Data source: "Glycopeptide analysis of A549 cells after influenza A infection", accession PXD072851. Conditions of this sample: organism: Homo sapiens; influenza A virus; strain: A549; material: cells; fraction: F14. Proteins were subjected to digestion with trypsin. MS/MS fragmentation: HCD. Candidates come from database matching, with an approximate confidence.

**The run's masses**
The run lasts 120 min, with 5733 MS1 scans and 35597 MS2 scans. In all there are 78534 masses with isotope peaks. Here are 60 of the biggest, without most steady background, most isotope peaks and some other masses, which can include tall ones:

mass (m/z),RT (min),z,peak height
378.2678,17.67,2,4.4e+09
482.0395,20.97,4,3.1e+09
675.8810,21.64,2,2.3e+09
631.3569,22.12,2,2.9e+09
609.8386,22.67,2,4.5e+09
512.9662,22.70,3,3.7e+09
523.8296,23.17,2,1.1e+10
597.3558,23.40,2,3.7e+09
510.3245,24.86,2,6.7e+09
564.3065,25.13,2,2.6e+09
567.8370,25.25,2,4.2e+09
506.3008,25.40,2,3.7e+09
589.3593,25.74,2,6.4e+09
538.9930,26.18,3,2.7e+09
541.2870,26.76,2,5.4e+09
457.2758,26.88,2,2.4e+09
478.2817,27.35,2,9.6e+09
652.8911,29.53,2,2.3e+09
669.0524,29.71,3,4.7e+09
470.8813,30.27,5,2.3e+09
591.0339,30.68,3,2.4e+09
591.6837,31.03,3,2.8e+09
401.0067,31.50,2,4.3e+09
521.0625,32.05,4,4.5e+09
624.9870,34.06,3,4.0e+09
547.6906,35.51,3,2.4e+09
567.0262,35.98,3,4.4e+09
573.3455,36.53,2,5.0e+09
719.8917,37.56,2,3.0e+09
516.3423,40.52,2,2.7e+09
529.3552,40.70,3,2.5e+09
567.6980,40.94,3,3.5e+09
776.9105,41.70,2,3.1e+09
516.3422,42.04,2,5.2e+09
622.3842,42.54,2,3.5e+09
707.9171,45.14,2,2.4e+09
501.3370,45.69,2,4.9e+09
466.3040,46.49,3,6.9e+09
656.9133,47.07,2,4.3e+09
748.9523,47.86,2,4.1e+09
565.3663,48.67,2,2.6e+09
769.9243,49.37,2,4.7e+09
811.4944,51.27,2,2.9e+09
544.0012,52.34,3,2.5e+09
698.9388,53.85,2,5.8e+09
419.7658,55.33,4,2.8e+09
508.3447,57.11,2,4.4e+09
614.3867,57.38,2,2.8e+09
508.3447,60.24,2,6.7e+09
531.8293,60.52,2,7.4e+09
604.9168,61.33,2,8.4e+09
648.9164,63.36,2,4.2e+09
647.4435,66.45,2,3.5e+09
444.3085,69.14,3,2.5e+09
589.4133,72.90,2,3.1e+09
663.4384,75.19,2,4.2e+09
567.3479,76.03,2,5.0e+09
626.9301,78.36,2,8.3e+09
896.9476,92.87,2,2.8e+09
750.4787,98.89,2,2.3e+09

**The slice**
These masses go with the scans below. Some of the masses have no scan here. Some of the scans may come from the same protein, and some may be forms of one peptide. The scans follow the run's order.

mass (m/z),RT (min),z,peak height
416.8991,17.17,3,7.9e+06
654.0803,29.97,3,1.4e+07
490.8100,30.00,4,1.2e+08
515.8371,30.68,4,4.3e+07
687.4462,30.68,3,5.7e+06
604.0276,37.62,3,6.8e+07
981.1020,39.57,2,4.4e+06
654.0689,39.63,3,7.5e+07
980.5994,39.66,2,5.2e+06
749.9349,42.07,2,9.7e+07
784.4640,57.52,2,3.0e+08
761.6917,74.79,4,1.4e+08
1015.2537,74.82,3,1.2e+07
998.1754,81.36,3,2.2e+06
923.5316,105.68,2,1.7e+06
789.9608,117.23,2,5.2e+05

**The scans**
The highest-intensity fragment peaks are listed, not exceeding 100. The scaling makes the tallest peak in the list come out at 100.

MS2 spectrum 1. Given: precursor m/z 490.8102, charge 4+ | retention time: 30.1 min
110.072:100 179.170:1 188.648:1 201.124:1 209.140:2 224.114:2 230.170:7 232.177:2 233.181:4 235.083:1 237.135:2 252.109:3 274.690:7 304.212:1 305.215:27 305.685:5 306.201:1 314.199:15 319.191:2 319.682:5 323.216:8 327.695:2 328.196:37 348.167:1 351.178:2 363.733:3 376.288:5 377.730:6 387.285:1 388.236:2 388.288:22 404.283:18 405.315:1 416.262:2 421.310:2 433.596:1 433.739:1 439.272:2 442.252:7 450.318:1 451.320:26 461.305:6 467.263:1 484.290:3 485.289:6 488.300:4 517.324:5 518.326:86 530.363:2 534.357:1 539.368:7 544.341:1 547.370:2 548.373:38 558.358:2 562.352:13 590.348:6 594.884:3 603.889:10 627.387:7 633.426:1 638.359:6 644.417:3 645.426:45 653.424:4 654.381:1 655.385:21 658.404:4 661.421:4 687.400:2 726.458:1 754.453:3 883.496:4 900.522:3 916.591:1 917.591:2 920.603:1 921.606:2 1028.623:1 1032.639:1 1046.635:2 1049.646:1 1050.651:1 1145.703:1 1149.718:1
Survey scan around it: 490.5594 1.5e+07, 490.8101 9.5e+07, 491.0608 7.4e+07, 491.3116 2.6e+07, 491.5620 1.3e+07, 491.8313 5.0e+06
Possible sequences:
#1 (+304.21)-VNHVEK(+304.21)PPK(+304.21) (prob. 99%)
Protein: Microtubule-associated protein 1B (MAP1B, P46821)
Fragment matches:
- imm(H), 110.072
- int HV-CO, 209.140
- int NH-CO, 224.114
- int HV, 237.135
- int NH, 252.109
- y2++, 274.690
- cleaved tag, 305.215
- b3-H2O++, 319.191
- b3-NH3++, 319.682
- y3++, 323.216
- b3++, 328.196
- int NHV, 351.178
- a1, 376.288
- b4++, 377.730
- b1, 404.283
- b5-NH3++, 433.739
- b6+++, 439.272
- b5++, 442.252
- y1, 451.320
- b2, 518.326
- y2-H2O, 530.363
- int EK(+304.21)-CO, 534.357
- y4++, 539.368
- int EK(+304.21)-H2O, 544.341
- y2, 548.373
- int EK(+304.21), 562.352
- y5-H2O++, 594.884
- y5++, 603.889
- a3, 627.387
- b3-NH3, 638.359
- y6-H2O++, 644.417
- y3, 645.426
- y6++, 653.424
- b3, 655.385
- b6++, 658.404
- int VEK(+304.21), 661.421
- a4, 726.458
- b4, 754.453
- b5, 883.496

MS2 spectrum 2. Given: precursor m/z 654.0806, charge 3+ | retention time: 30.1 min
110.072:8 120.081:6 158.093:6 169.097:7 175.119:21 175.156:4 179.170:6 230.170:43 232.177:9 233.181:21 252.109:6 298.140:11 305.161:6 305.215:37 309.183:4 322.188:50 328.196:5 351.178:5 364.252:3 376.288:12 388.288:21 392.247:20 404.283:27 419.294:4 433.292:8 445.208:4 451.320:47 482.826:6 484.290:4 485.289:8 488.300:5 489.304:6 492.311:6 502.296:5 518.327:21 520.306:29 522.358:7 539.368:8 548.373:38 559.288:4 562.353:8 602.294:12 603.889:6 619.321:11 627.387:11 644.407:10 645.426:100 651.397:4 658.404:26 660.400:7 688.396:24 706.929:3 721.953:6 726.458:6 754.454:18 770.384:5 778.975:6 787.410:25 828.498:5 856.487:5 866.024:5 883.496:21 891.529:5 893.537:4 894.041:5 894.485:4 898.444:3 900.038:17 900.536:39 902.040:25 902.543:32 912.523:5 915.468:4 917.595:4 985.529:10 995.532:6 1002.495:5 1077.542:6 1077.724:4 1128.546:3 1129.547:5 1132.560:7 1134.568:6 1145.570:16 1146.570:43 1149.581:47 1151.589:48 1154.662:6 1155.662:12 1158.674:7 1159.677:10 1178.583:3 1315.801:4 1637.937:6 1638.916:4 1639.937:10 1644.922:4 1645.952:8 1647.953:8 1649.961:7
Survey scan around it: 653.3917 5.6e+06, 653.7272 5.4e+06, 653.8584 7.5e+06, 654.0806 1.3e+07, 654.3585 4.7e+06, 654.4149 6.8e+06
Same neutral mass as scan 1, at another charge and at about the same time. The peaks in common include scan 1's b4, b5, b6++, y1, y2, y3, y4++ and y5++.
Possible sequences:
#1 (+304.21)-VNHVEK(+304.21)PPK(+304.21) (prob. 99%)
Protein: Microtubule-associated protein 1B (MAP1B, P46821)
Fragment matches:
- imm(H), 110.072
- cleaved tag, 305.215
- b3++, 328.196
- int NHV, 351.178
- a1, 376.288
- b1, 404.283
- y1, 451.320
- b2, 518.327
- y4++, 539.368
- y2, 548.373
- y5++, 603.889
- a3, 627.387
- y3, 645.426
- b6++, 658.404
- b7++, 706.929
- y7++, 721.953
- a4, 726.458
- b4, 754.454
- y8++, 778.975
- b5, 883.496
- y4, 1077.724
- b6, 1315.801
Likely interfering peptide: (+304.21)-SQPAPAEFR (2+), giving y1 175.119, y2 322.188, b2 520.306, y5 619.321, b4 688.396, y7 787.410, b6 856.487, y8 915.468, b7 985.529

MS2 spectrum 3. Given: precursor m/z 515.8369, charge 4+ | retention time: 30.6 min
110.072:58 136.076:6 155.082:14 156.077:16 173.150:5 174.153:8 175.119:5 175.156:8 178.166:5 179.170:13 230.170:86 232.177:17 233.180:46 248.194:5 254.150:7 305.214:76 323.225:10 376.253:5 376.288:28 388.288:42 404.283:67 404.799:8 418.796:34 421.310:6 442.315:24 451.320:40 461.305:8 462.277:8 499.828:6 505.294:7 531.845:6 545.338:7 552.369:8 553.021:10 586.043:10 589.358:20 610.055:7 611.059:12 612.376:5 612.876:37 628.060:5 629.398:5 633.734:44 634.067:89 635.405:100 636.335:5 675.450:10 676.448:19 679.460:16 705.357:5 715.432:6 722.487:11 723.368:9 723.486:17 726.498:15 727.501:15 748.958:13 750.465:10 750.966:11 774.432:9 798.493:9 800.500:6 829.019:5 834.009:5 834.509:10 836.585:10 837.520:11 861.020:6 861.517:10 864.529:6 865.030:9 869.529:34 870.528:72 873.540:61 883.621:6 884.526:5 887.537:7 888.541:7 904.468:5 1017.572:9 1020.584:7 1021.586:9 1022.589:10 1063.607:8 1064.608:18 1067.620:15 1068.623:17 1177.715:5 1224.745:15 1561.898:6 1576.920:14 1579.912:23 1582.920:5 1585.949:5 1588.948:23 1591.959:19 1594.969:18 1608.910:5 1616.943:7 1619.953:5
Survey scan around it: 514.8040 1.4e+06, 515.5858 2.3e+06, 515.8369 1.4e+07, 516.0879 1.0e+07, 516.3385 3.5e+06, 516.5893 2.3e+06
Possible sequences:
#1 (+304.21)-VK(+304.21)PEDK(+304.21)K(+304.21) (prob. 99%)
Protein: Microtubule-associated protein 1B (MAP1B, P46821)
Fragment matches:
- cleaved tag, 305.214
- a1, 376.288
- b1, 404.283
- b2++, 418.796
- y2++, 442.315
- y1, 451.320
- y3++, 499.828
- b4++, 531.845
- y6+++, 553.021
- b5++, 589.358
- y5++, 612.876
- y6++, 829.019
- b2, 836.585
- y2, 883.621
- b5, 1177.715
- y5, 1224.745

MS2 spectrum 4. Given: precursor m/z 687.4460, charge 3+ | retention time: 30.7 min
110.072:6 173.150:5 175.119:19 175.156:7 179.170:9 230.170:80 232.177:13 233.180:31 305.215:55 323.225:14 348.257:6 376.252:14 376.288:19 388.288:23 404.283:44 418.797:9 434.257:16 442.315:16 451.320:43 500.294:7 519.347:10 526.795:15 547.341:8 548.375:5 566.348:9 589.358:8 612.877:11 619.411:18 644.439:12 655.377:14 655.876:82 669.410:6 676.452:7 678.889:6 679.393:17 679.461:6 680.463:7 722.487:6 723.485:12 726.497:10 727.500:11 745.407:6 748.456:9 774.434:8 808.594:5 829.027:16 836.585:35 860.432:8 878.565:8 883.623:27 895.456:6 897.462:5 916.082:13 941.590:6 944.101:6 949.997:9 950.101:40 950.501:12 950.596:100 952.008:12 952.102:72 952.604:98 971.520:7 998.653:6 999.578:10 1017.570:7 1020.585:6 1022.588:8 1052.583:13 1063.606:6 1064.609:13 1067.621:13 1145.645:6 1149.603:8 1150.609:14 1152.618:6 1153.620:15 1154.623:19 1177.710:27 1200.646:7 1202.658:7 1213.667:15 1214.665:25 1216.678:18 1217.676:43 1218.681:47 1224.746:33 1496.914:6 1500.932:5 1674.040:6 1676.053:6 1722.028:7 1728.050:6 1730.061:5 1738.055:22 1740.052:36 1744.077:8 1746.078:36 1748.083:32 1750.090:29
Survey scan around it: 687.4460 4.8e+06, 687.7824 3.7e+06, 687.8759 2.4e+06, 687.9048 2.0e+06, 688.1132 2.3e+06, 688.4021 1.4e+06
Same neutral mass as scan 3, in a different charge state and at about the same time. Shared peaks include scan 3's b5, b5++, y1, y2, y2++, y5, y5++ and y6++.
Possible sequences:
#1 (+304.21)-VK(+304.21)PEDK(+304.21)K(+304.21) (prob. 98%)
Protein: Microtubule-associated protein 1B (MAP1B, P46821)
Fragment matches:
- cleaved tag, 305.215
- a1, 376.288
- b1, 404.283
- b2++, 418.797
- y2++, 442.315
- y1, 451.320
- b5++, 589.358
- y5++, 612.877
- a2, 808.594
- y6++, 829.027
- b2, 836.585
- y2, 883.623
- y3, 998.653
- b5, 1177.710
- y5, 1224.746

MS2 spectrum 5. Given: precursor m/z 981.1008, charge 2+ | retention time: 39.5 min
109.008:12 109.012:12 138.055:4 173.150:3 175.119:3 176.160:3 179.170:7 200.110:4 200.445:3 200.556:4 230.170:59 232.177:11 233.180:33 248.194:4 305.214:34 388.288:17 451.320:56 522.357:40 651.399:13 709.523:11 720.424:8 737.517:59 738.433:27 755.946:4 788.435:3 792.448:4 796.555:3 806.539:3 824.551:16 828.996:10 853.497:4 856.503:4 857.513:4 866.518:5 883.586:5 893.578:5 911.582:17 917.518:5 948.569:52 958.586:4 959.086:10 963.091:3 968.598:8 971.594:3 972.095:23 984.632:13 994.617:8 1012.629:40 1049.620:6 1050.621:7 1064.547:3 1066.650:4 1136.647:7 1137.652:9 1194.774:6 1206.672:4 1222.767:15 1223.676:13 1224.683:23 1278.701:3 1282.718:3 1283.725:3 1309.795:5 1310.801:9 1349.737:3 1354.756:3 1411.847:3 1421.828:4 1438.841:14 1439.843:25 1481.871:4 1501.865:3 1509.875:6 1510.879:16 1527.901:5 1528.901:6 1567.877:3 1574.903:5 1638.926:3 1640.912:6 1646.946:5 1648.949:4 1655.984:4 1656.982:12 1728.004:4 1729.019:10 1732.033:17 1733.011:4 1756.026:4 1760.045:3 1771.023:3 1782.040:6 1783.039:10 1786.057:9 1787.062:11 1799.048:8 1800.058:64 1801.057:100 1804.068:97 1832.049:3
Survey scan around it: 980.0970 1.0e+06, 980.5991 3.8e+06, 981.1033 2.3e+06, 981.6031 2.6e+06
Possible sequences:
#1 (+304.21)-K(+304.21)SSTPLSEAK(+304.21) picked at isotope +1 (prob. 99%)
Protein: Microtubule-associated protein 1B (MAP1B, P46821)
Fragment matches:
- cleaved tag, 305.214
- y1, 451.320
- y2, 522.357
- y3, 651.399
- a1, 709.523
- y4-H2O, 720.424
- b1, 737.517
- y4, 738.433
- a2, 796.555
- b2-H2O, 806.539
- b2, 824.551
- a3, 883.586
- b3-H2O, 893.578
- b3, 911.582
- y6, 948.569
- precursor-H2O++, 971.594
- precursor-H2O++ isotope, 972.095
- a4, 984.632
- b4-H2O, 994.617
- b4, 1012.629
- y7, 1049.620
- y7 isotope, 1050.621
- y8, 1136.647
- y8 isotope, 1137.652
- a6, 1194.774
- b6, 1222.767
- y9, 1223.676
- y9 isotope, 1224.683
- b7, 1309.795
- b7 isotope, 1310.801
- b8, 1438.841
- b8 isotope, 1439.843
- b9, 1509.875
- b9 isotope, 1510.879

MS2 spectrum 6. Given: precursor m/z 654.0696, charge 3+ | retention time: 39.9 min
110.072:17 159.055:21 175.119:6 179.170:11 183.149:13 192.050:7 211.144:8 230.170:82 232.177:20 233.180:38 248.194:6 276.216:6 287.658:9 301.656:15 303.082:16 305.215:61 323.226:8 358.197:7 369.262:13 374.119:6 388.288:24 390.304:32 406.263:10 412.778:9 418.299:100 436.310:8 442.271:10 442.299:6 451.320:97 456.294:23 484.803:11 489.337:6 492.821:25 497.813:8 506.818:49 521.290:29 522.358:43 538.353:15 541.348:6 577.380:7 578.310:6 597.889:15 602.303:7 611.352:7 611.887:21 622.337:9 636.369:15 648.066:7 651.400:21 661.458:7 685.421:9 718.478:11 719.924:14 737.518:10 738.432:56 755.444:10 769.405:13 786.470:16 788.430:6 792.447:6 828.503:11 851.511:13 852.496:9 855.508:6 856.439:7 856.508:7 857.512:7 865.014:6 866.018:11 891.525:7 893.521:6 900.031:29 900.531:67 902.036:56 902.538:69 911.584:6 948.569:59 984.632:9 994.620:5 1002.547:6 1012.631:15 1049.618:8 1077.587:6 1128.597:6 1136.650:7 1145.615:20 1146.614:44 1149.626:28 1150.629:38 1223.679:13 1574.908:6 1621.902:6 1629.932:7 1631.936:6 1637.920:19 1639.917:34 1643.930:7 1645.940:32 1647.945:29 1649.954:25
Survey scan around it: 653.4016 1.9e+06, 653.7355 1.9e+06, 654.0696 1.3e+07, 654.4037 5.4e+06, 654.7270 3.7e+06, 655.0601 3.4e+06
Possible sequences:
#1 (+304.21)-K(+304.21)SSTPLSEAK(+304.21) (prob. 99%)
Protein: Microtubule-associated protein 1B (MAP1B, P46821)
Fragment matches:
- cleaved tag, 305.215
- b1++, 369.262
- b2++, 412.778
- y1, 451.320
- b3++, 456.294
- b4-H2O++, 497.813
- b4++, 506.818
- y2, 522.358
- b6++, 611.887
- precursor-H2O+++, 648.066
- y3, 651.400
- b8++, 719.924
- b1, 737.518
- y4, 738.432
- b9++, 755.444
- y5, 851.511
- b3, 911.584
- y6, 948.569
- a4, 984.632
- b4-H2O, 994.620
- b4, 1012.631
- y7, 1049.618
- y8, 1136.650
- y9, 1223.679

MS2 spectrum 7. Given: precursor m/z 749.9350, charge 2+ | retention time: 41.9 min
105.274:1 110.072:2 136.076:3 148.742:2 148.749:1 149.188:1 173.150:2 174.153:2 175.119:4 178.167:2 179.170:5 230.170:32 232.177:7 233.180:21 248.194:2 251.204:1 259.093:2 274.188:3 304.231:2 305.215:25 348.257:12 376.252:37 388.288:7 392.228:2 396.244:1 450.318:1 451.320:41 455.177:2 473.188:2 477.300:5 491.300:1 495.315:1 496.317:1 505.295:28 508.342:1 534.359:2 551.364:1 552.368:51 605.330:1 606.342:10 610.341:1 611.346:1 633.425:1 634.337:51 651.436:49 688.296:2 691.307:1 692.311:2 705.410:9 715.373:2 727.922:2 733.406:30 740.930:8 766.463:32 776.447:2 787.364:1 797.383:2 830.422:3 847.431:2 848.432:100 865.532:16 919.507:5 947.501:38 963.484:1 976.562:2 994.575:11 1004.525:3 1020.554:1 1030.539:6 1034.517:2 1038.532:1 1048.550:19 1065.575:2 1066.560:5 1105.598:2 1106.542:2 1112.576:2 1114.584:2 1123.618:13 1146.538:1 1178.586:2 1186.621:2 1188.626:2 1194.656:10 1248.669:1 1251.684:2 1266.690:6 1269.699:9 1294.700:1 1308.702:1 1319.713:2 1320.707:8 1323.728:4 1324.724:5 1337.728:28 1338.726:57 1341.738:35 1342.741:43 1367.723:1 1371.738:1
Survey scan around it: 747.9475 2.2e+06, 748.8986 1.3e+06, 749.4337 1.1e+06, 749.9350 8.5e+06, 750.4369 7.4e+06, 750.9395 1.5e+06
Possible sequences:
#1 (+304.21)-AEEVDVTK(+304.21) (prob. 99%)
Protein: Microtubule-associated protein 1B (MAP1B, P46821)
Fragment matches:
- int EE, 259.093
- cleaved tag, 305.215
- a1, 348.257
- b1, 376.252
- y1, 451.320
- int EEVD, 473.188
- a2, 477.300
- b2, 505.295
- y2-H2O, 534.359
- y2, 552.368
- a3, 606.342
- y3-H2O, 633.425
- b3, 634.337
- y3, 651.436
- a4, 705.410
- b4, 733.406
- precursor-H2O++, 740.930
- y4, 766.463
- b5-H2O, 830.422
- b5, 848.432
- y5, 865.532
- a6, 919.507
- b6, 947.501
- y6-H2O, 976.562
- y6, 994.575
- a7, 1020.554
- b7-H2O, 1030.539
- b7, 1048.550
- y7-H2O, 1105.598
- y7, 1123.618

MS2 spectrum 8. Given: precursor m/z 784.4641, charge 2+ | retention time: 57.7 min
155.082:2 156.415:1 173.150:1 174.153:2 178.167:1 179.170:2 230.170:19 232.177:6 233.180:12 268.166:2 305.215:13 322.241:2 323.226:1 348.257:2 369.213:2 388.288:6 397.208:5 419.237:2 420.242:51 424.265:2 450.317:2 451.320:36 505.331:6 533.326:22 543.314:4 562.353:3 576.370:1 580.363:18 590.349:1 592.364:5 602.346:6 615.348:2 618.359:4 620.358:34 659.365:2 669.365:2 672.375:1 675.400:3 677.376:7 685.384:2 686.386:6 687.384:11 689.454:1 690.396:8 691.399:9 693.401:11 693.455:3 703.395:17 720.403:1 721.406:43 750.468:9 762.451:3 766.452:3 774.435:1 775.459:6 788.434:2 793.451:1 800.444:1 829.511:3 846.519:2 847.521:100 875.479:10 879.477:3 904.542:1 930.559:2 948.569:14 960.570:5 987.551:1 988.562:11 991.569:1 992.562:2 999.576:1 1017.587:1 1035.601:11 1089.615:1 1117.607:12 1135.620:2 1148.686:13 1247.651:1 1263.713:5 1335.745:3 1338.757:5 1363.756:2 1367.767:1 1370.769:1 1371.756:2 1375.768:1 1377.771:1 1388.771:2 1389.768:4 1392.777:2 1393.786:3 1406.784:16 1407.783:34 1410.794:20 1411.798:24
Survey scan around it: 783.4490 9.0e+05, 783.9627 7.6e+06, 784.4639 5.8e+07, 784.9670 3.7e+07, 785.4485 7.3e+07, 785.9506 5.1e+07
Possible sequences:
#1 (+304.21)-DLSTPGLEK(+304.21) (prob. 99%)
Protein: Microtubule-associated protein 1B (MAP1B, P46821)
Fragment matches:
- int PG, 155.082
- int PGL, 268.166
- cleaved tag, 305.215
- int TPGL, 369.213
- int PGLE, 397.208
- b1, 420.242
- y5++, 424.265
- y1, 451.320
- a2, 505.331
- b2, 533.326
- y2-H2O, 562.353
- y2, 580.363
- a3, 592.364
- b3-H2O, 602.346
- b3, 620.358
- b4-H2O, 703.395
- b4, 721.406
- y4, 750.468
- precursor-H2O++, 775.459
- b5-H2O, 800.444
- y5-H2O, 829.511
- y5, 847.521
- b6, 875.479
- y6-H2O, 930.559
- y6, 948.569
- a7, 960.570
- b7, 988.562
- y7-H2O, 1017.587
- y7, 1035.601
- a8, 1089.615
- b8, 1117.607
- y8, 1148.686

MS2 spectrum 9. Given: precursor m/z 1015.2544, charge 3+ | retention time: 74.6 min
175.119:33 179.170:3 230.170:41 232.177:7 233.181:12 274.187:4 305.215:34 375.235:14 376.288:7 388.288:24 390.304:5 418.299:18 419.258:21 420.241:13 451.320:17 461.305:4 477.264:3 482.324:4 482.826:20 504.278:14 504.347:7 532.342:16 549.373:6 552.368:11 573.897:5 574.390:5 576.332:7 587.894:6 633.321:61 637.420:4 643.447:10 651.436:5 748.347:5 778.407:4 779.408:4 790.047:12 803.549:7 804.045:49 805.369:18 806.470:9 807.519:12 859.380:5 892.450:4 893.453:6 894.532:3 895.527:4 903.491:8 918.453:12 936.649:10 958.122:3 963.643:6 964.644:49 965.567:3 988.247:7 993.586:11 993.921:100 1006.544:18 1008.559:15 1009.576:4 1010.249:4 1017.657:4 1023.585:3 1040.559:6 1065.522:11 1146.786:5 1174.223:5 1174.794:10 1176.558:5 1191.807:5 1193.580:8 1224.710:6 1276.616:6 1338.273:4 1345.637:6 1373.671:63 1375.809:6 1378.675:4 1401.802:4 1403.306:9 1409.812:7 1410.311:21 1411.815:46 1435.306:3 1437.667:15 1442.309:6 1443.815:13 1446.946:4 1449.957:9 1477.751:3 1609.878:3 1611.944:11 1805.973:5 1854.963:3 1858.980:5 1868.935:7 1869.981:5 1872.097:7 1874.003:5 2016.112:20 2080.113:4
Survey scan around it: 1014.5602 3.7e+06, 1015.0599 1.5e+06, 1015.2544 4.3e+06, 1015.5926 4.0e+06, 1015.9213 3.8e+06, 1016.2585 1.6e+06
Possible sequences:
#1 (+304.21)-NLK(+304.21)PIK(+304.21)PM(+15.99)QFLGDEETVR (prob. 99%)
Protein: Phosphoglycerate mutase 1 (PGAM1, P18669)
Fragment matches:
- y1, 175.119
- y2, 274.187
- cleaved tag, 305.215
- y3, 375.235
- b1, 419.258
- b3++, 482.826
- y4, 504.278
- a2, 504.347
- b2, 532.342
- b5++, 587.894
- y5, 633.321
- int LK(+304.21)P, 643.447
- y6, 748.347
- b6++, 804.045
- y7, 805.369
- y8, 918.453
- a3, 936.649
- b3, 964.644
- precursor-CH4SO+++, 993.921
- y15-CH4SO++, 1008.559
- precursor-NH3+++, 1009.576
- y15++, 1040.559
- y9, 1065.522
- y10-NH3, 1176.558
- y10, 1193.580
- y11-CH4SO, 1276.616
- y12-CH4SO, 1373.671
- y12, 1437.667
- y13-CH4SO, 1805.973
- y13, 1869.981
- y15-CH4SO, 2016.112
- y15, 2080.113

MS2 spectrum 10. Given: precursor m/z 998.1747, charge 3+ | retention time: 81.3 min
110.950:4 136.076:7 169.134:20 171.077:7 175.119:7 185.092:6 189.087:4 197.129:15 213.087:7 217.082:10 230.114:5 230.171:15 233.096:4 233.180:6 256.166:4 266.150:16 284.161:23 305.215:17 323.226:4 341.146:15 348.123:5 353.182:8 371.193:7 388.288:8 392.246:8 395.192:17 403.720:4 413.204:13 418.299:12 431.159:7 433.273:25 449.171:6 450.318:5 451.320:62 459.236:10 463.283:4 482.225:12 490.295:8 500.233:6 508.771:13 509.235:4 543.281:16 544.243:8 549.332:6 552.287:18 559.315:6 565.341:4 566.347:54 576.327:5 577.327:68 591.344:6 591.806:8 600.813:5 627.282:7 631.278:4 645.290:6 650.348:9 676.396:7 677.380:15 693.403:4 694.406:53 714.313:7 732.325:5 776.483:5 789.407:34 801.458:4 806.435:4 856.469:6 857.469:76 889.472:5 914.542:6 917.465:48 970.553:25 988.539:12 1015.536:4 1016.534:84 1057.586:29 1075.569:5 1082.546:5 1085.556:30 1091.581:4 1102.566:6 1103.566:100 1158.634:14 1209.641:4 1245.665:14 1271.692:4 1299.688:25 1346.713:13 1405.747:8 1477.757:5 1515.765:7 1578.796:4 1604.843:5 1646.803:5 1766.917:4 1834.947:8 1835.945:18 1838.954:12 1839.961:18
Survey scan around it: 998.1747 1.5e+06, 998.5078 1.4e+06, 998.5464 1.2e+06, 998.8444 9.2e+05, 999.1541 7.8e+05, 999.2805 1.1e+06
Possible sequences:
#1 (+304.21)-QGSPDQVSPVSEMTSTSLYQDK(+304.21) (prob. 99%)
Protein: Microtubule-associated protein 1B (MAP1B, P46821)
Fragment matches:
- imm(Y), 136.076
- int PV-CO, 169.134
- int TS-H2O, 171.077
- int SP, 185.092
- int TS, 189.087
- int PV, 197.129
- int PD, 213.087
- int SE, 217.082
- int MT, 233.096
- int VSP-H2O, 266.150
- int VSP, 284.161
- cleaved tag, 305.215
- int PDQ, 341.146
- int SEM, 348.123
- int SPVS, 371.193
- int PVSE, 413.204
- b1, 433.273
- int SEMT, 449.171
- y1, 451.320
- b2, 490.295
- int PVSEM, 544.243
- a3, 549.332
- b3-H2O, 559.315
- y2, 566.347
- b3, 577.327
- int PVSEMT, 645.290
- y3-H2O, 676.396
- y3-NH3, 677.380
- y3, 694.406
- b5, 789.407
- y4, 857.469
- a6, 889.472
- b6, 917.465
- y5, 970.553
- a7, 988.539
- b7, 1016.534
- y6, 1057.586
- a8, 1075.569
- b8-H2O, 1085.556
- y17++, 1102.566
- b8, 1103.566
- y7, 1158.634
- y8, 1245.665
- a10, 1271.692
- b10, 1299.688
- y9, 1346.713
- y10, 1477.757
- b12, 1515.765
- b13, 1646.803

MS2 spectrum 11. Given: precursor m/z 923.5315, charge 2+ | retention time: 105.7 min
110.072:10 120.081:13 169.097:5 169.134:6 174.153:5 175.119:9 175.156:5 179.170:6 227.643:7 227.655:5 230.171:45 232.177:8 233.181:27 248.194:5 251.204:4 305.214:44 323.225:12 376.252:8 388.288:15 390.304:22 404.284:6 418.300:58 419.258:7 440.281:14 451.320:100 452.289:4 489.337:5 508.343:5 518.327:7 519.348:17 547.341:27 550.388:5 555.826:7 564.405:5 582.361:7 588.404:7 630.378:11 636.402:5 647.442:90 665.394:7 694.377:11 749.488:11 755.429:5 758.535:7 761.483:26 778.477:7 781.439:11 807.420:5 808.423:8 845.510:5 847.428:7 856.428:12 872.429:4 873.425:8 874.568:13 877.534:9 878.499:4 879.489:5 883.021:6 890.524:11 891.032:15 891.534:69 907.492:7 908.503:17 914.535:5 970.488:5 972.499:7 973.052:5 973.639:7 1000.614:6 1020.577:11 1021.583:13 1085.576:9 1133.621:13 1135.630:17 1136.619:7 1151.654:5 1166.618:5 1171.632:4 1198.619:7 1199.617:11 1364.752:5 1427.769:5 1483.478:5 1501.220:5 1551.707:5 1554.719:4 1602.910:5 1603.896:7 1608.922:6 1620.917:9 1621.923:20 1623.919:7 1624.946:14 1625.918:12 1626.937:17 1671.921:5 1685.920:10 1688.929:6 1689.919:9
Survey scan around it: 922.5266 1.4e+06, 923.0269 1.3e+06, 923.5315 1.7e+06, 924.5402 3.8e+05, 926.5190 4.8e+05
Possible sequences:
#1 (+304.21)-LEM(+31.99)YVLNPVK(+304.21) (prob. 90%)
Protein: Microtubule-associated protein 1B (MAP1B, P46821)
Fragment matches:
- cleaved tag, 305.214
- a1, 390.304
- b1, 418.300
- y1, 451.320
- a2, 519.348
- b2, 547.341
- y2, 550.388
- y3, 647.442
- y4, 761.483
- b4, 873.425
- y5, 874.568
- precursor-H2O++, 914.535
- b5, 972.499
- y6, 973.639
- b6, 1085.576
- a7, 1171.632
- b7, 1199.617

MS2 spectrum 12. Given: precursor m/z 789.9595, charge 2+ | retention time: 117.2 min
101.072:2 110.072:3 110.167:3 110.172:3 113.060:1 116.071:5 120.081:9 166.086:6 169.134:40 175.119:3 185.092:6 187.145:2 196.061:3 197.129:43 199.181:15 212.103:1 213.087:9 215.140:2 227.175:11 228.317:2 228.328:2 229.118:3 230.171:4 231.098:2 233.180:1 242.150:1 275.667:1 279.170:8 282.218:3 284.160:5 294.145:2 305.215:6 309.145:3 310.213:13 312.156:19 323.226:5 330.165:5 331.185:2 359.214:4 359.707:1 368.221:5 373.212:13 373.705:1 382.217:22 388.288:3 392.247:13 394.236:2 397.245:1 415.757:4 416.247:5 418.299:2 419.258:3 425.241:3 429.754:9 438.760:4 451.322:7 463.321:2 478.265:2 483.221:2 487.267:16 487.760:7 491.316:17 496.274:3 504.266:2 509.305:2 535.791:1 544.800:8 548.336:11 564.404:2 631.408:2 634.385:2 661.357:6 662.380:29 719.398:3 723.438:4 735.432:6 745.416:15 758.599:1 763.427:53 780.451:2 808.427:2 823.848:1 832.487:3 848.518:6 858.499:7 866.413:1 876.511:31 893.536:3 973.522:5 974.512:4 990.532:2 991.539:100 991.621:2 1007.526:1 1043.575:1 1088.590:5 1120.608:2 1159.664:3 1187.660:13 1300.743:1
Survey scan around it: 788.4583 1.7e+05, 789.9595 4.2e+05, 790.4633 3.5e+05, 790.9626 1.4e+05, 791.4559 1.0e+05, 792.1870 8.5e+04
Possible sequences:
#1 (+304.21)-SVGNTIDPVILF (prob. 99%)
Protein: Microtubule-associated protein 1B (MAP1B, P46821)
Fragment matches:
- imm(F), 120.081
- y1, 166.086
- int PV-CO, 169.134
- int DP-CO, 185.092
- int TI-CO, 187.145
- int PV, 197.129
- int IL-CO, 199.181
- int DP, 213.087
- int TI, 215.140
- int IL, 227.175
- int ID, 229.118
- y2, 279.170
- cleaved tag, 305.215
- int PVI, 310.213
- int DPV, 312.156
- int TID, 330.165
- b1, 392.247
- int IDPV, 425.241
- a2, 463.321
- b2, 491.316
- b3, 548.336
- a4, 634.385
- b4, 662.380
- a5, 735.432
- b5-H2O, 745.416
- b5, 763.427
- a6, 848.518
- b6-H2O, 858.499
- b6, 876.511
- b7-H2O, 973.522
- b7-NH3, 974.512
- b7, 991.539
- b8, 1088.590
- a9, 1159.664
- b9, 1187.660
- b10, 1300.743

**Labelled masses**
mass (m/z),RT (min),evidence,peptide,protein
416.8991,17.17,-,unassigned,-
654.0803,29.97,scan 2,(+304.21)-VNHVEK(+304.21)PPK(+304.21),MAP1B
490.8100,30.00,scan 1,(+304.21)-VNHVEK(+304.21)PPK(+304.21),MAP1B
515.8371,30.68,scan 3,(+304.21)-VK(+304.21)PEDK(+304.21)K(+304.21),MAP1B
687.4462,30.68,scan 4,(+304.21)-VK(+304.21)PEDK(+304.21)K(+304.21),MAP1B
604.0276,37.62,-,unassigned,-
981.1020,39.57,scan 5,(+304.21)-K(+304.21)SSTPLSEAK(+304.21) picked at isotope +1,MAP1B
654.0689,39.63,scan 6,(+304.21)-K(+304.21)SSTPLSEAK(+304.21),MAP1B
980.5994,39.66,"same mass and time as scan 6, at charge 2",(+304.21)-K(+304.21)SSTPLSEAK(+304.21),MAP1B
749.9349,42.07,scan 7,(+304.21)-AEEVDVTK(+304.21),MAP1B
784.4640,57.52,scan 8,(+304.21)-DLSTPGLEK(+304.21),MAP1B
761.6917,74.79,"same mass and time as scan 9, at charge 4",(+304.21)-NLK(+304.21)PIK(+304.21)PM(+15.99)QFLGDEETVR,PGAM1
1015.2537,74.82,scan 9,(+304.21)-NLK(+304.21)PIK(+304.21)PM(+15.99)QFLGDEETVR,PGAM1
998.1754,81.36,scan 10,(+304.21)-QGSPDQVSPVSEMTSTSLYQDK(+304.21),MAP1B
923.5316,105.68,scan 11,(+304.21)-LEM(+31.99)YVLNPVK(+304.21),MAP1B
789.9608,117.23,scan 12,(+304.21)-SVGNTIDPVILF,MAP1B

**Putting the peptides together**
- Scans 1, 2, 3, 4, 5, 6, 7, 8, 10, 11 and 12: 8 peptides of Microtubule-associated protein 1B (MAP1B, P46821). These scans cover residues 401-412, 420-429, 571-579, 644-650, 741-750, 845-852, 1436-1457 and 1850-1858 of its 2468 residues.